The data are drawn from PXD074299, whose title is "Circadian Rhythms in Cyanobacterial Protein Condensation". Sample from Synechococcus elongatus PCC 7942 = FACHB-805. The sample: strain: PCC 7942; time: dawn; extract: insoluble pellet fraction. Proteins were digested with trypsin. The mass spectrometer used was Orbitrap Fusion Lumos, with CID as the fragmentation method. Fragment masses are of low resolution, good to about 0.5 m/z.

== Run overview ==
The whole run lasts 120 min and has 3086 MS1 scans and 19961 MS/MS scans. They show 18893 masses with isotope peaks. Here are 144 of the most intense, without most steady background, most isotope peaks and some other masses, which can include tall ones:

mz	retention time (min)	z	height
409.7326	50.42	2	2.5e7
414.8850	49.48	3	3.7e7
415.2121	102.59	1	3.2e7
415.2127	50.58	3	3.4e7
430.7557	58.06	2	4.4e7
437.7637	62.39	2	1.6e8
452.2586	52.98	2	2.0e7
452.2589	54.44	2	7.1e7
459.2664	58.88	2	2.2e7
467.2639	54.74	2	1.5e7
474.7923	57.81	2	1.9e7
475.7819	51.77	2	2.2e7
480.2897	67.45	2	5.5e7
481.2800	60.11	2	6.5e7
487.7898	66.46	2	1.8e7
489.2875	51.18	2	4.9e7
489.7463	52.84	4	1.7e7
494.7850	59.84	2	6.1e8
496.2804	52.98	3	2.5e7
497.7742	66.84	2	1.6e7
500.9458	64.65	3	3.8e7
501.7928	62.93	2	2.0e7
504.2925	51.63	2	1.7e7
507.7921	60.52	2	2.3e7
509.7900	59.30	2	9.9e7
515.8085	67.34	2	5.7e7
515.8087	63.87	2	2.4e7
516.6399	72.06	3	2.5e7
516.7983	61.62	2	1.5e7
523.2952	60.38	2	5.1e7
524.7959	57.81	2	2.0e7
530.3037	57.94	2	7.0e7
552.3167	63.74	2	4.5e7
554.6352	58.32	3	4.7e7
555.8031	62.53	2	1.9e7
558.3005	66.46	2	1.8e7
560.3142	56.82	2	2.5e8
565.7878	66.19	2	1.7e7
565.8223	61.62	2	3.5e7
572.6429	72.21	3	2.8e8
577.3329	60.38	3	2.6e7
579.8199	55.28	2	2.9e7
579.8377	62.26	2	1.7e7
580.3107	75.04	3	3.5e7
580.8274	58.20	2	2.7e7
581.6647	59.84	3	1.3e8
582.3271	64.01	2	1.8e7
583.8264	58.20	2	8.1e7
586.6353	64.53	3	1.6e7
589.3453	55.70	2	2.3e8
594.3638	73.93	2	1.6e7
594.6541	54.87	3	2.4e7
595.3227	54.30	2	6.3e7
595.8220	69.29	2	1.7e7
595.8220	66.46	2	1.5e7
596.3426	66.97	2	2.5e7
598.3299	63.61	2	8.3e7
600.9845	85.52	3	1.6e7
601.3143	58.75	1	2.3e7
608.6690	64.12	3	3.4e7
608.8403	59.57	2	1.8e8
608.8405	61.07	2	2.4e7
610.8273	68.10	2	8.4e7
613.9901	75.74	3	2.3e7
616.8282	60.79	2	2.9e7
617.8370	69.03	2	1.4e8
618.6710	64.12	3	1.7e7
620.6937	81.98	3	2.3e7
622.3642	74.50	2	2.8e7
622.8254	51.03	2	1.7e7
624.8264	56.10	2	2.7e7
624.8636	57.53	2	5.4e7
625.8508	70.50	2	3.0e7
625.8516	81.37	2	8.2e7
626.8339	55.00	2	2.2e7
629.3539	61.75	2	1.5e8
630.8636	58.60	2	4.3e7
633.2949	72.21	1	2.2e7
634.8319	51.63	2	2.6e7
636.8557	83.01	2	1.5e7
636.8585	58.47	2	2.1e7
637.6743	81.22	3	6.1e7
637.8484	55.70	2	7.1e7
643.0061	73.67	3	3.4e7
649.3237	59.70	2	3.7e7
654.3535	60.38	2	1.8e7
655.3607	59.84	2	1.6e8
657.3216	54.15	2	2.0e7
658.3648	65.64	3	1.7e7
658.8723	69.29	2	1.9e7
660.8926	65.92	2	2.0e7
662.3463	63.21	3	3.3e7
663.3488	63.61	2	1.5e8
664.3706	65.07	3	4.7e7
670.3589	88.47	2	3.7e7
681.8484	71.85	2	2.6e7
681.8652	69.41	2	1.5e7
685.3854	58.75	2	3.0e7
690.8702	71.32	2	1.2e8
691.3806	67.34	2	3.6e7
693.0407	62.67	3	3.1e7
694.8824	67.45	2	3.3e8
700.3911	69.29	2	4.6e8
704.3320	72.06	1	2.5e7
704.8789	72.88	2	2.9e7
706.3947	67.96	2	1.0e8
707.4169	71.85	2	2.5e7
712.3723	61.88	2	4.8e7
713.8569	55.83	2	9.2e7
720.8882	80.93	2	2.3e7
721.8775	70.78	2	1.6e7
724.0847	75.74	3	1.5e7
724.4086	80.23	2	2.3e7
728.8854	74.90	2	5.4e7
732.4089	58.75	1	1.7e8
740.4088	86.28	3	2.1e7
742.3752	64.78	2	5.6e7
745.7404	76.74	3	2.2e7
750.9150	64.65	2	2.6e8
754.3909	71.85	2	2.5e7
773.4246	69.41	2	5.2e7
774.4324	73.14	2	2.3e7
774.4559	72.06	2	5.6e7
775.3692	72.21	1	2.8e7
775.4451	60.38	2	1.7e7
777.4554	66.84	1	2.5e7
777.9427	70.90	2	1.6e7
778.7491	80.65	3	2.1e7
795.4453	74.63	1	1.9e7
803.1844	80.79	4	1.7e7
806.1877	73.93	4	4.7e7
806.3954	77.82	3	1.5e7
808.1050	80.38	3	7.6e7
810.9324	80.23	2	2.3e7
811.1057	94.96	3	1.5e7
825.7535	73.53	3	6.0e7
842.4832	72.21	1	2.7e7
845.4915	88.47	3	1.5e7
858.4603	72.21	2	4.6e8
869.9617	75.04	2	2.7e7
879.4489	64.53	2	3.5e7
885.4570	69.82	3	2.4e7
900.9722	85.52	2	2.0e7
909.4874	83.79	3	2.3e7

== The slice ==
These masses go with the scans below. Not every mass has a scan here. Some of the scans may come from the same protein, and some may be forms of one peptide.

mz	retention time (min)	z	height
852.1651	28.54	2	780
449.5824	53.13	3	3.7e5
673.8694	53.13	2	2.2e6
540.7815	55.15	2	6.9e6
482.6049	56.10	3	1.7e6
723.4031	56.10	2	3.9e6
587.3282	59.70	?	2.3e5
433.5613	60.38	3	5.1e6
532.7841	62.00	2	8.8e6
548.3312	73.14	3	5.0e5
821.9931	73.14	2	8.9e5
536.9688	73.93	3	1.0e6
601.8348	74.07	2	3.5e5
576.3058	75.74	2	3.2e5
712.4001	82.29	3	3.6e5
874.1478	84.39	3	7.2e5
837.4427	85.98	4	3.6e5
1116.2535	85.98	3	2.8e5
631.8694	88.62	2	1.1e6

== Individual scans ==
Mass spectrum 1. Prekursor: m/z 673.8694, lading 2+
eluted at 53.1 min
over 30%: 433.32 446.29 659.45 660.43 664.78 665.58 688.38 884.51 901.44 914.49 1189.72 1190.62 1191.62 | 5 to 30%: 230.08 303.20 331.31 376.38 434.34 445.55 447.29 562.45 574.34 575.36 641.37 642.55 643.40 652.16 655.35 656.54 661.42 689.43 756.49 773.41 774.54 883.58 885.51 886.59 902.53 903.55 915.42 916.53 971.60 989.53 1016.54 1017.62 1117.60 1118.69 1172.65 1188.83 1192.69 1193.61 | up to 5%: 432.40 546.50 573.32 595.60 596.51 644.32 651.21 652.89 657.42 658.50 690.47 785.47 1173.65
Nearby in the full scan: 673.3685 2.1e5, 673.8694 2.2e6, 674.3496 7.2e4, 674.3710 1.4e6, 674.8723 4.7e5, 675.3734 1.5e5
Peptide matches:
#1 [+229.1629]-TDQNPEGK[+229.1629] (prob. 99%)
Labelled peaks: 376.38 = y1; 433.32 = y2; 562.45 = y3; 659.45 = y4; 773.41 = y5; 901.44 = y6; 1016.54 = y7; 331.31 = b1; 446.29 = b2; 574.34 = b3; 688.38 = b4; 785.47 = b5; 914.49 = b6; 971.60 = b7; 641.37 = y4-18; 756.49 = y5-17; 883.58 = y6-18; 884.51 = y6-17; 303.20 = a1; 664.78 = precursor-18^2; 434.34 = y2 isotope; 447.29 = b2 isotope; 575.36 = b3 isotope; 660.43 = y4 isotope; 689.43 = b4 isotope; 774.54 = y5 isotope; 885.51 = y6-17 isotope; 902.53 = y6 isotope; 915.42 = b6 isotope; 1017.62 = y7 isotope

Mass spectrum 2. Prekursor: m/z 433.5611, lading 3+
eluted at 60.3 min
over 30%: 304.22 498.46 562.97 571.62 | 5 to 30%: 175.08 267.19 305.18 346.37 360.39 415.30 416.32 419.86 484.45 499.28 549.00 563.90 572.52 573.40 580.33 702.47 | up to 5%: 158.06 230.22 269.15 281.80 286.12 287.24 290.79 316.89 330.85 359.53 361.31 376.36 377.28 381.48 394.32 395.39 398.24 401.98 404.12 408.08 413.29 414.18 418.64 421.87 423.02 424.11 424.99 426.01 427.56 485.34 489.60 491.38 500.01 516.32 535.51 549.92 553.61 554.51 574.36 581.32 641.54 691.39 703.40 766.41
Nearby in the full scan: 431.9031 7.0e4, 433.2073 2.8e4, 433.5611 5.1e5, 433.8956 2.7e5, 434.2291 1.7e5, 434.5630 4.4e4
Peptide matches:
#1 [+229.1629]-FRGEFEER (prob. 99%)
Labelled peaks: 175.08 = y1; 304.22 = y2; 580.33 = y4; 290.79 = y4^2; 766.41 = y6; 377.28 = b1; 360.39 = b4^2; 498.46 = b6^2; 562.97 = b7^2; 415.30 = y3-18; 346.37 = y5-18^2; 516.32 = b2-17; 581.32 = y4 isotope

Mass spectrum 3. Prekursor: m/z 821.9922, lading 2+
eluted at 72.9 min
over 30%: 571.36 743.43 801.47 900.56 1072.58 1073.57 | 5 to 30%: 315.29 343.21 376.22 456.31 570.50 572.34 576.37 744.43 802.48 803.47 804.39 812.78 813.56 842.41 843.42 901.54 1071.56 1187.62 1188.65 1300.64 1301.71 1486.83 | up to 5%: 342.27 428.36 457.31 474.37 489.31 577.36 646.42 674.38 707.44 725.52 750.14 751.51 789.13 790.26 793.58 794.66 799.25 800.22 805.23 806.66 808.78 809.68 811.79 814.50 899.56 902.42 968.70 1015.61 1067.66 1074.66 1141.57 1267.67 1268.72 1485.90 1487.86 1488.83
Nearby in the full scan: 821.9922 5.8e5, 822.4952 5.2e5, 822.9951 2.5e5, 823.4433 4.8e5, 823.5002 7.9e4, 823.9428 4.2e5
Peptide matches:
#1 [+229.1629]-IIN[+0.9840]GDVPQSLK[+229.1629] (prob. 98%)
Labelled peaks: 376.22 = y1; 489.31 = y2; 576.37 = y3; 801.47 = y5; 900.56 = y6; 1015.61 = y7; 1072.58 = y8; 1187.62 = y9; 1300.64 = y10; 343.21 = b1; 456.31 = b2; 571.36 = b3; 743.43 = b5; 842.41 = b6; 1067.66 = b8; 1267.67 = b10; 315.29 = a1; 428.36 = a2; 812.78 = precursor-18^2; 457.31 = b2 isotope; 572.34 = b3 isotope; 577.36 = y3 isotope; 744.43 = b5 isotope; 802.48 = y5 isotope; 843.42 = b6 isotope; 901.54 = y6 isotope; 1073.57 = y8 isotope; 1188.65 = y9 isotope; 1268.72 = b10 isotope; 1301.71 = y10 isotope

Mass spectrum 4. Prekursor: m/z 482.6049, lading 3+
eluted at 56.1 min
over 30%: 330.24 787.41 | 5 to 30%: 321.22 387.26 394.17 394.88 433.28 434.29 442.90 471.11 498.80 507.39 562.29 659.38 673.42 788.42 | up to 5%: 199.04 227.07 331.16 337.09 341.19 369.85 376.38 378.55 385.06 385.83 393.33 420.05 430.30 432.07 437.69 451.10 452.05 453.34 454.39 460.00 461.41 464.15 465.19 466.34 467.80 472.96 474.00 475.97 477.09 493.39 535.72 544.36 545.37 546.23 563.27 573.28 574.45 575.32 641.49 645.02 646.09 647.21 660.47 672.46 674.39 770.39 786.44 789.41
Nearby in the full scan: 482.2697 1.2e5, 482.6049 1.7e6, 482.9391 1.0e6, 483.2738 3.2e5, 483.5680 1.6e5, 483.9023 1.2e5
Compared with scan 1, the neutral mass is about 99.07 Da heavier. Shared peaks include that scan's y1, y2, y3 and y4. Moved by the same mass: scan 1's b1 to 430.30 (b2 here), b3 to 673.42 (b4 here), b4 to 787.41 (b5 here).
Peptide matches:
#1 [+229.1629]-VTDQNPEGK[+229.1629] (prob. 99%)
Labelled peaks: 376.38 = y1; 433.28 = y2; 562.29 = y3; 659.38 = y4; 330.24 = y4^2; 387.26 = y5^2; 430.30 = b2; 673.42 = b4; 787.41 = b5; 394.17 = b5^2; 507.39 = b7^2; 544.36 = y3-18; 321.22 = y4-18^2; 770.39 = b5-17; 434.29 = y2 isotope; 563.27 = y3 isotope; 660.47 = y4 isotope; 674.39 = b4 isotope; 788.42 = b5 isotope

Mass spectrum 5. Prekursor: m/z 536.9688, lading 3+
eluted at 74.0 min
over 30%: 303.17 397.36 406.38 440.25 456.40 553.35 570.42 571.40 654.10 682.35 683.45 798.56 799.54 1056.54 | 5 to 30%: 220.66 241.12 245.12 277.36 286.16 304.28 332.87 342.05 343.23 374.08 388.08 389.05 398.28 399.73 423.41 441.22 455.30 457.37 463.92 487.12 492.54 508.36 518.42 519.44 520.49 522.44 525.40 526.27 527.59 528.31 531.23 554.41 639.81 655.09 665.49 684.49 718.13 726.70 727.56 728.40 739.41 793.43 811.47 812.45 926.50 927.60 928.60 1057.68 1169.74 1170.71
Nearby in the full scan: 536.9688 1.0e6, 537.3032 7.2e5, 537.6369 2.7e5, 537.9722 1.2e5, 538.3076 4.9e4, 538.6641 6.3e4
Peptide matches:
#1 [+229.1629]-LLNLDEELHQR (prob. 99%)
Labelled peaks: 303.17 = y2; 440.25 = y3; 220.66 = y3^2; 553.35 = y4; 277.36 = y4^2; 682.35 = y5; 342.05 = y5^2; 811.47 = y6; 406.38 = y6^2; 926.50 = y7; 463.92 = y7^2; 343.23 = b1; 456.40 = b2; 570.42 = b3; 683.45 = b4; 798.56 = b5; 399.73 = b5^2; 927.60 = b6; 1056.54 = b7; 1169.74 = b8; 654.10 = b9^2; 718.13 = b10^2; 286.16 = y2-17; 332.87 = y5-18^2; 793.43 = y6-18; 397.36 = y6-18^2; 665.49 = b4-18; 531.23 = precursor-18^3; 441.22 = y3 isotope; 457.37 = b2 isotope; 554.41 = y4 isotope; 571.40 = b3 isotope; 684.49 = b4 isotope; 799.54 = b5 isotope; 812.45 = y6 isotope; 928.60 = b6 isotope; 1057.68 = b7 isotope; 1170.71 = b8 isotope

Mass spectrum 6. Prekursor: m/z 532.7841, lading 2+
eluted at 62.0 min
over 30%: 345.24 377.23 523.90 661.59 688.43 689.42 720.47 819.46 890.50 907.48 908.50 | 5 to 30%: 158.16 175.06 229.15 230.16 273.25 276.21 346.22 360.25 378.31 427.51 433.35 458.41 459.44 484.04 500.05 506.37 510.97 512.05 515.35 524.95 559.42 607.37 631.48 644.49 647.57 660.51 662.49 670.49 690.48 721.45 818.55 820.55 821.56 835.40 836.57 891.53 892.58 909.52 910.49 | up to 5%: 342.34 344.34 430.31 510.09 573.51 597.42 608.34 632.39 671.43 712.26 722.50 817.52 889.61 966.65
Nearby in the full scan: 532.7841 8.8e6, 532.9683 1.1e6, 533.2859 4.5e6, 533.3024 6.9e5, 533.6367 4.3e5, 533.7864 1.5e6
Peptide matches:
#1 [+229.1629]-DLTEMAR (prob. 99%)
Labelled peaks: 175.06 = y1; 377.23 = y3; 506.37 = y4; 607.37 = y5; 720.47 = y6; 345.24 = b1; 458.41 = b2; 559.42 = b3; 688.43 = b4; 819.46 = b5; 890.50 = b6; 158.16 = y1-17; 229.15 = y2-17; 360.25 = y3-17; 670.49 = b4-18; 430.31 = a2; 523.90 = precursor-18^2; 378.31 = y3 isotope; 608.34 = y5 isotope; 689.42 = b4 isotope; 721.45 = y6 isotope; 820.55 = b5 isotope; 891.53 = b6 isotope

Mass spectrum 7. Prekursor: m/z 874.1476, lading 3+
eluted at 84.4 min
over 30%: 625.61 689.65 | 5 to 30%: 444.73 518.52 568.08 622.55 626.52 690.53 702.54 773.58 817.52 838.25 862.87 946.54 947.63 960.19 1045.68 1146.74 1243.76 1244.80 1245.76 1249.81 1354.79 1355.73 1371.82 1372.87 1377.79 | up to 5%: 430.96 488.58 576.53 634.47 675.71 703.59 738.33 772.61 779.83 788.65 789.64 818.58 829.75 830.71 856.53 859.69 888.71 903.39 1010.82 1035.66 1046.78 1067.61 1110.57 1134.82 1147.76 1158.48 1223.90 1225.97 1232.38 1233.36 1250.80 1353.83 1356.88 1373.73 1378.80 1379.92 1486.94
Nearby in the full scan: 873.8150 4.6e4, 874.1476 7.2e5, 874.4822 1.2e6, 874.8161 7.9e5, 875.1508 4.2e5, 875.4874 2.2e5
Peptide matches:
#1 [+229.1629]-RFQQVFVDQPTVEDTISILR (prob. 99%)
Labelled peaks: 702.54 = y6; 817.52 = y7; 946.54 = y8; 1045.68 = y9; 1146.74 = y10; 1243.76 = y11; 622.55 = y11^2; 1371.82 = y12; 1486.94 = y13; 888.71 = b5; 1035.66 = b6; 518.52 = b6^2; 1134.82 = b7; 568.08 = b7^2; 1249.81 = b8; 625.61 = b8^2; 1377.79 = b9; 689.65 = b9^2; 788.65 = b11^2; 838.25 = b12^2; 960.19 = b14^2; 1010.82 = b15^2; 1110.57 = b17^2; 1223.90 = b19^2; 1353.83 = y12-18; 1354.79 = y12-17; 703.59 = y6 isotope; 818.58 = y7 isotope; 947.63 = y8 isotope; 1046.78 = y9 isotope; 1147.76 = y10 isotope; 1244.80 = y11 isotope; 1250.80 = b8 isotope; 1355.73 = y12-17 isotope; 1372.87 = y12 isotope; 1378.80 = b9 isotope

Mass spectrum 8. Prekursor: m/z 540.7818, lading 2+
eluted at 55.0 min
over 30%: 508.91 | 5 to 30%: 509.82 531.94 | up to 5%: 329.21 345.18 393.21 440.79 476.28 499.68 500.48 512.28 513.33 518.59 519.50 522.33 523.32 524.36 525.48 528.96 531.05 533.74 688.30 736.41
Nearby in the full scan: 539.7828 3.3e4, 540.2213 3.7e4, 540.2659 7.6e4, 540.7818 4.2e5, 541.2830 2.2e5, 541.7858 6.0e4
Peptide matches:
#1 [+229.1629]-DLTEM[+15.9949]AR (prob. 90%)
Labelled peaks: 522.33 = y4; 688.30 = b4; 531.94 = precursor-18^2

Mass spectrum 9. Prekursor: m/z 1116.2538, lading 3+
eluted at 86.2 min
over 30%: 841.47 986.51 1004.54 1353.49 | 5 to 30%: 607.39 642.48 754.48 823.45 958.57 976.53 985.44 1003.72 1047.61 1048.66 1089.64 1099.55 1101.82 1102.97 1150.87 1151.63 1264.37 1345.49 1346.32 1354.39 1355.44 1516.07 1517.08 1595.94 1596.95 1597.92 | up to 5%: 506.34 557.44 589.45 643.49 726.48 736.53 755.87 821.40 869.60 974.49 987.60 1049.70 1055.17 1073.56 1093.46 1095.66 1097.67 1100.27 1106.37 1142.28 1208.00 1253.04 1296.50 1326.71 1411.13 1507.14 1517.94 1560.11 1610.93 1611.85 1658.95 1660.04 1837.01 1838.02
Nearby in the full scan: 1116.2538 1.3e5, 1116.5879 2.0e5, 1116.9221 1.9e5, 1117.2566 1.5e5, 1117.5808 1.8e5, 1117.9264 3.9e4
Peptide matches:
#1 [+229.1629]-SPLDNSAAQQLRPETIAYDLIYTPSPTR (prob. 99%)
Labelled peaks: 821.40 = y7; 1047.61 = y9; 1610.93 = y14; 1837.01 = y16; 1296.50 = y23^2; 1353.49 = y24^2; 1516.07 = y27^2; 642.48 = b4; 985.44 = b8; 1150.87 = b19^2; 1345.49 = b22^2; 1095.66 = b9-18; 643.49 = b4 isotope; 1048.66 = y9 isotope; 1611.85 = y14 isotope

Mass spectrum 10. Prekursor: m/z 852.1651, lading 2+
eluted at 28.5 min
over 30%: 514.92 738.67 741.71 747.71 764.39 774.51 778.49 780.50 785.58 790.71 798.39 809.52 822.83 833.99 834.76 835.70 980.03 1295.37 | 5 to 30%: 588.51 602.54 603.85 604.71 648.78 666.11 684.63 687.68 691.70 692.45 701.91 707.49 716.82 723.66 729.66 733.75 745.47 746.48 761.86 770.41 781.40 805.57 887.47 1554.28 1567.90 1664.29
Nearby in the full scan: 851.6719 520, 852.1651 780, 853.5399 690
Peptide matches: no peptide assigned

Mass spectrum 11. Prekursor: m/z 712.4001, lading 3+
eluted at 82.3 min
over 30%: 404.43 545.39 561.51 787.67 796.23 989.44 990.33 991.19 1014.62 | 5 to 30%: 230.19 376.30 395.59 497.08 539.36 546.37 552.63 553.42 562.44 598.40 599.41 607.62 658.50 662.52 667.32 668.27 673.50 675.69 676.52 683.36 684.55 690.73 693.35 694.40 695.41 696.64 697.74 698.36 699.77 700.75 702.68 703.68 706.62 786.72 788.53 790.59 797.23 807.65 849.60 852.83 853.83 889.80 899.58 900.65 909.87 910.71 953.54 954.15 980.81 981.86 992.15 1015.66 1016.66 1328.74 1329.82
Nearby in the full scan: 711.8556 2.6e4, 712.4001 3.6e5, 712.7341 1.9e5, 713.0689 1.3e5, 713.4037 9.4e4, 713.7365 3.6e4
Peptide matches:
#1 [+229.1629]-SLDQLLDQADQFRK[+229.1629] (prob. 99%)
Labelled peaks: 376.30 = y1; 807.65 = y4; 404.43 = y4^2; 561.51 = y7^2; 675.69 = y9^2; 796.23 = y11^2; 853.83 = y12^2; 545.39 = b3; 673.50 = b4; 899.58 = b6; 1014.62 = b7; 607.62 = b9^2; 1328.74 = b10; 662.52 = y3-17; 790.59 = y4-17; 598.40 = b9-18^2; 706.62 = precursor-18^3; 546.37 = b3 isotope; 900.65 = b6 isotope; 1015.66 = b7 isotope; 1329.82 = b10 isotope

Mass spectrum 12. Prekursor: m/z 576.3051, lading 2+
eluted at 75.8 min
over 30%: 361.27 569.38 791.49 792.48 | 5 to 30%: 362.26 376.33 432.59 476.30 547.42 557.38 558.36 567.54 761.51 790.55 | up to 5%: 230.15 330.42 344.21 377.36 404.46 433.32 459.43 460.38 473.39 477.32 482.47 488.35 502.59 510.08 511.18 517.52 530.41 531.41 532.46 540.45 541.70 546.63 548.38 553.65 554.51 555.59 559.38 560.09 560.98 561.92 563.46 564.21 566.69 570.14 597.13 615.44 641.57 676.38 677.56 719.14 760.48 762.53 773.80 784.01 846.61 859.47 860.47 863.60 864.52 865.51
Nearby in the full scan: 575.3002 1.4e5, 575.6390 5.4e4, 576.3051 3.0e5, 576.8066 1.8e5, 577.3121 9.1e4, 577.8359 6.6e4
Peptide matches:
#1 [+229.1629]-GFIEDWR (prob. 90%)
Labelled peaks: 361.27 = y2; 476.30 = y3; 547.42 = b3; 676.38 = b4; 791.49 = b5; 344.21 = y2-17; 362.26 = y2 isotope; 477.32 = y3 isotope; 548.38 = b3 isotope; 792.48 = b5 isotope

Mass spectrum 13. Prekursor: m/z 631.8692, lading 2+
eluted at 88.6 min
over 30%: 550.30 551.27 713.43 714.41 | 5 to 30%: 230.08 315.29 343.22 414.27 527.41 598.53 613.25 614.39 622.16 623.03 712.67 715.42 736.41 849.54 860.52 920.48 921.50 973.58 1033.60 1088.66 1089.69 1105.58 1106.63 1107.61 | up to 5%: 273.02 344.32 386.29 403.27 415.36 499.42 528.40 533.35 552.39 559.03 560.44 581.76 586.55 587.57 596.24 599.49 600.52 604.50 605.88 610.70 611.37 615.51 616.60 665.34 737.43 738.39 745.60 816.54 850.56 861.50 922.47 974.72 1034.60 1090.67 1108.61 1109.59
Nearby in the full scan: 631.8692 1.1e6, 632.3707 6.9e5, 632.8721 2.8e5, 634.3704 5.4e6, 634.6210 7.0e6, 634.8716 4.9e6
Peptide matches:
#1 [+229.1629]-LAIADFLDR (prob. 99%)
Labelled peaks: 403.27 = y3; 550.30 = y4; 665.34 = y5; 736.41 = y6; 849.54 = y7; 920.48 = y8; 343.22 = b1; 414.27 = b2; 527.41 = b3; 598.53 = b4; 713.43 = b5; 860.52 = b6; 973.58 = b7; 1088.66 = b8; 533.35 = y4-17; 315.29 = a1; 499.42 = a3; 623.03 = precursor-18^2; 415.36 = b2 isotope; 528.40 = b3 isotope; 551.27 = y4 isotope; 714.41 = b5 isotope; 737.43 = y6 isotope; 850.56 = y7 isotope; 861.50 = b6 isotope; 921.50 = y8 isotope; 974.72 = b7 isotope; 1089.69 = b8 isotope

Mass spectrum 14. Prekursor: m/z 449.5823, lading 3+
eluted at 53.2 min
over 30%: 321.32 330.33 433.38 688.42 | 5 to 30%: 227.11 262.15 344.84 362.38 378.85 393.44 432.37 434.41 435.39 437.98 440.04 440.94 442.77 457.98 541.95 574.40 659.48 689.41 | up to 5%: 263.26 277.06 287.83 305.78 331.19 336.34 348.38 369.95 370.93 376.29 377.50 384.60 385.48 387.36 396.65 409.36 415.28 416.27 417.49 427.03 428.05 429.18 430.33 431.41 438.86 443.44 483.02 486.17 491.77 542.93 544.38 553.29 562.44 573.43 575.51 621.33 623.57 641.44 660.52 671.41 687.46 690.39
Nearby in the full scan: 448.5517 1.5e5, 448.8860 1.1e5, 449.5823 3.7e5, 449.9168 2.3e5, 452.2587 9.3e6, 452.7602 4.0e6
Same neutral mass as scan 1, in a different charge state and at about the same time. The peaks in common include scan 1's b3, b4, y1, y2, y3 and y4.
Peptide matches:
#1 [+229.1629]-TDQNPEGK[+229.1629] (prob. 99%)
Labelled peaks: 376.29 = y1; 433.38 = y2; 562.44 = y3; 659.48 = y4; 330.33 = y4^2; 574.40 = b3; 688.42 = b4; 344.84 = b4^2; 393.44 = b5^2; 321.32 = y4-18^2; 434.41 = y2 isotope; 575.51 = b3 isotope; 660.52 = y4 isotope; 689.41 = b4 isotope

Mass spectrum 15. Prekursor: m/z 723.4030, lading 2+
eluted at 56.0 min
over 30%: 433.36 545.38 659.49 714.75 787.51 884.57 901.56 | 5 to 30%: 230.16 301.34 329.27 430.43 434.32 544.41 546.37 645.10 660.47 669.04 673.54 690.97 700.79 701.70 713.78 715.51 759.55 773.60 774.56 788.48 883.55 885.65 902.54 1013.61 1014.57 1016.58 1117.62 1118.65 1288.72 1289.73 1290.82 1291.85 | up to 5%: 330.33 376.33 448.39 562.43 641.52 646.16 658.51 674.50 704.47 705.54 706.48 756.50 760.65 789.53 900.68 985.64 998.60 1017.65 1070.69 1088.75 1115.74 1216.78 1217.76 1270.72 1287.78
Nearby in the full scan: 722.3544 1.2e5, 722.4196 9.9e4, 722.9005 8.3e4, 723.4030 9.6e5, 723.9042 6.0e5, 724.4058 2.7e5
The same neutral mass as scan 4, at another charge and at about the same time. The peaks in common include that scan's b2, b4, b5, y1, y2, y3 and y4.
Peptide matches:
#1 [+229.1629]-VTDQNPEGK[+229.1629] (prob. 99%)
Labelled peaks: 376.33 = y1; 433.36 = y2; 562.43 = y3; 659.49 = y4; 773.60 = y5; 901.56 = y6; 1016.58 = y7; 1117.62 = y8; 329.27 = b1; 430.43 = b2; 545.38 = b3; 673.54 = b4; 787.51 = b5; 884.57 = b6; 1013.61 = b7; 1070.69 = b8; 544.41 = y3-18; 641.52 = y4-18; 756.50 = y5-17; 883.55 = y6-18; 998.60 = y7-18; 301.34 = a1; 759.55 = a5; 985.64 = a7; 714.75 = precursor-18^2; 434.32 = y2 isotope; 546.37 = b3 isotope; 660.47 = y4 isotope; 674.50 = b4 isotope; 774.56 = y5 isotope; 788.48 = b5 isotope; 885.65 = b6 isotope; 902.54 = y6 isotope; 1014.57 = b7 isotope; 1017.65 = y7 isotope; 1118.65 = y8 isotope

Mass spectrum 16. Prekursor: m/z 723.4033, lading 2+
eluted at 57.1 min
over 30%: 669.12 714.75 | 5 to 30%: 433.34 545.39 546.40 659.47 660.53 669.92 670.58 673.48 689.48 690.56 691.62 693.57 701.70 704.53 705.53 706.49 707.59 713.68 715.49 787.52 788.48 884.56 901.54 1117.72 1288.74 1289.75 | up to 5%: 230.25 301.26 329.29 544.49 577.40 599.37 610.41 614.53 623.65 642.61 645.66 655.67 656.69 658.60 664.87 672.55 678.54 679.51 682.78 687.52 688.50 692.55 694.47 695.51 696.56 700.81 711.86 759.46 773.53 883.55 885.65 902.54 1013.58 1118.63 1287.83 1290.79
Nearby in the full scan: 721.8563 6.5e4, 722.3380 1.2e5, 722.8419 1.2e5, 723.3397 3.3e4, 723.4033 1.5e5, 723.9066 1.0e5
The same precursor as scan 15. Recurring here: scan 15's b4, b5, b7, y2, y4, y5, y6 and y8.
Peptide matches:
#1 [+229.1629]-VTDQNPEGK[+229.1629] (prob. 99%)
Labelled peaks: 433.34 = y2; 659.47 = y4; 773.53 = y5; 901.54 = y6; 1117.72 = y8; 329.29 = b1; 545.39 = b3; 673.48 = b4; 787.52 = b5; 1013.58 = b7; 544.49 = y3-18; 883.55 = y6-18; 301.26 = a1; 759.46 = a5; 714.75 = precursor-18^2; 546.40 = b3 isotope; 660.53 = y4 isotope; 788.48 = b5 isotope; 902.54 = y6 isotope; 1118.63 = y8 isotope

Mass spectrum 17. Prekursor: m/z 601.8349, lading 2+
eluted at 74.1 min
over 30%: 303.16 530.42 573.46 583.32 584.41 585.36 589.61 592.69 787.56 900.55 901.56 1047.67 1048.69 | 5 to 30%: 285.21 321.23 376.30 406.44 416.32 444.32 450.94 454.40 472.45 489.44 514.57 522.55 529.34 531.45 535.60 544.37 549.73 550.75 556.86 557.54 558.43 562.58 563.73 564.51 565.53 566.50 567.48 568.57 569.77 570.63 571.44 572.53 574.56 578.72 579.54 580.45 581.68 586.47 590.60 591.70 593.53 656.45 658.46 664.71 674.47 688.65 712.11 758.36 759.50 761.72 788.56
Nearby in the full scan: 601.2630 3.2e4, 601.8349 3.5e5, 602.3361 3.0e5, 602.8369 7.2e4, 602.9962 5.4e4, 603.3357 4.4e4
Peptide matches:
#1 [+229.1629]-VDETIIFH (prob. 99%)
Labelled peaks: 303.16 = y2; 529.34 = y4; 759.50 = y6; 444.32 = b2; 573.46 = b3; 674.47 = b4; 787.56 = b5; 900.55 = b6; 1047.67 = b7; 285.21 = y2-18; 656.45 = b4-18; 416.32 = y3 or a2; 592.69 = precursor-18^2; 788.56 = b5 isotope; 901.56 = b6 isotope; 1048.69 = b7 isotope

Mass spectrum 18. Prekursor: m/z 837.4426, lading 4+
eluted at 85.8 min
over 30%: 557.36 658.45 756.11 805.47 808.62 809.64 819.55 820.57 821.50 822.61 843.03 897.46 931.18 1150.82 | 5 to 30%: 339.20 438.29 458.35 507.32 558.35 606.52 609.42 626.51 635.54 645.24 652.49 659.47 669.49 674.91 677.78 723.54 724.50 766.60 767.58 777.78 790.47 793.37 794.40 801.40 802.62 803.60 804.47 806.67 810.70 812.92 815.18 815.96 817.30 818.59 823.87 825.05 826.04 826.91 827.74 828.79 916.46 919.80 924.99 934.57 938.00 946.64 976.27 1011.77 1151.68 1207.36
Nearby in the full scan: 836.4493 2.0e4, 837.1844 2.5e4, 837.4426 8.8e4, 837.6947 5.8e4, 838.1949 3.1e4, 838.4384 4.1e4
Peptide matches:
#1 [+229.1629]-SPLDNSAAQQLRPETIAYDLIYTPSPTR (prob. 90%)
Labelled peaks: 557.36 = y5; 658.45 = y6; 821.50 = y7; 934.57 = y8; 756.11 = b12^2; 919.80 = b15^2; 976.27 = b16^2; 1011.77 = b17^2; 1150.82 = b19^2; 1207.36 = b20^2; 897.46 = b7-17; 558.35 = y5 isotope; 659.47 = y6 isotope; 822.61 = y7 isotope

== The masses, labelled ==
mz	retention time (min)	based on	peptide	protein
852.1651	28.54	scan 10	unknown	-
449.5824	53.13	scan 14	[+229.1629]-TDQNPEGK[+229.1629]	clpB1
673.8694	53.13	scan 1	[+229.1629]-TDQNPEGK[+229.1629]	clpB1
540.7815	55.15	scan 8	[+229.1629]-DLTEM[+15.9949]AR	clpB1
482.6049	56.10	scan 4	[+229.1629]-VTDQNPEGK[+229.1629]	clpB1
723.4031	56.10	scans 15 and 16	[+229.1629]-VTDQNPEGK[+229.1629]	clpB1
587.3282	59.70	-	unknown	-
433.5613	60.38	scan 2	[+229.1629]-FRGEFEER	clpB1
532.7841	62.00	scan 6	[+229.1629]-DLTEMAR	clpB1
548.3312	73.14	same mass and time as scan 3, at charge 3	[+229.1629]-IIN[+0.9840]GDVPQSLK[+229.1629]	clpB1
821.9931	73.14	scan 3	[+229.1629]-IIN[+0.9840]GDVPQSLK[+229.1629]	clpB1
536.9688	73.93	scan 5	[+229.1629]-LLNLDEELHQR	clpB1
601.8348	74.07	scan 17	[+229.1629]-VDETIIFH	clpB1
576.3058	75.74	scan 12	[+229.1629]-GFIEDWR	coaX
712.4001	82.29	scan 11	[+229.1629]-SLDQLLDQADQFRK[+229.1629]	clpB1
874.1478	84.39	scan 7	[+229.1629]-RFQQVFVDQPTVEDTISILR	clpB1
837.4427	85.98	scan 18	[+229.1629]-SPLDNSAAQQLRPETIAYDLIYTPSPTR	aroE
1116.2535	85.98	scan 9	[+229.1629]-SPLDNSAAQQLRPETIAYDLIYTPSPTR	aroE
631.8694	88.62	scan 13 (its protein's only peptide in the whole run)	[+229.1629]-LAIADFLDR	rnc (rests on one peptide)

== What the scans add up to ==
- Scans 1, 2, 3, 4, 5, 6, 7, 8, 11, 14, 15, 16 and 17: 9 peptides of Chaperone protein ClpB 1 (clpB1, P53533). These scans cover residues 88-101, 151-159, 169-175, 225-235, 253-260, 334-353, 565-575 and 764-771 of its 874 residues.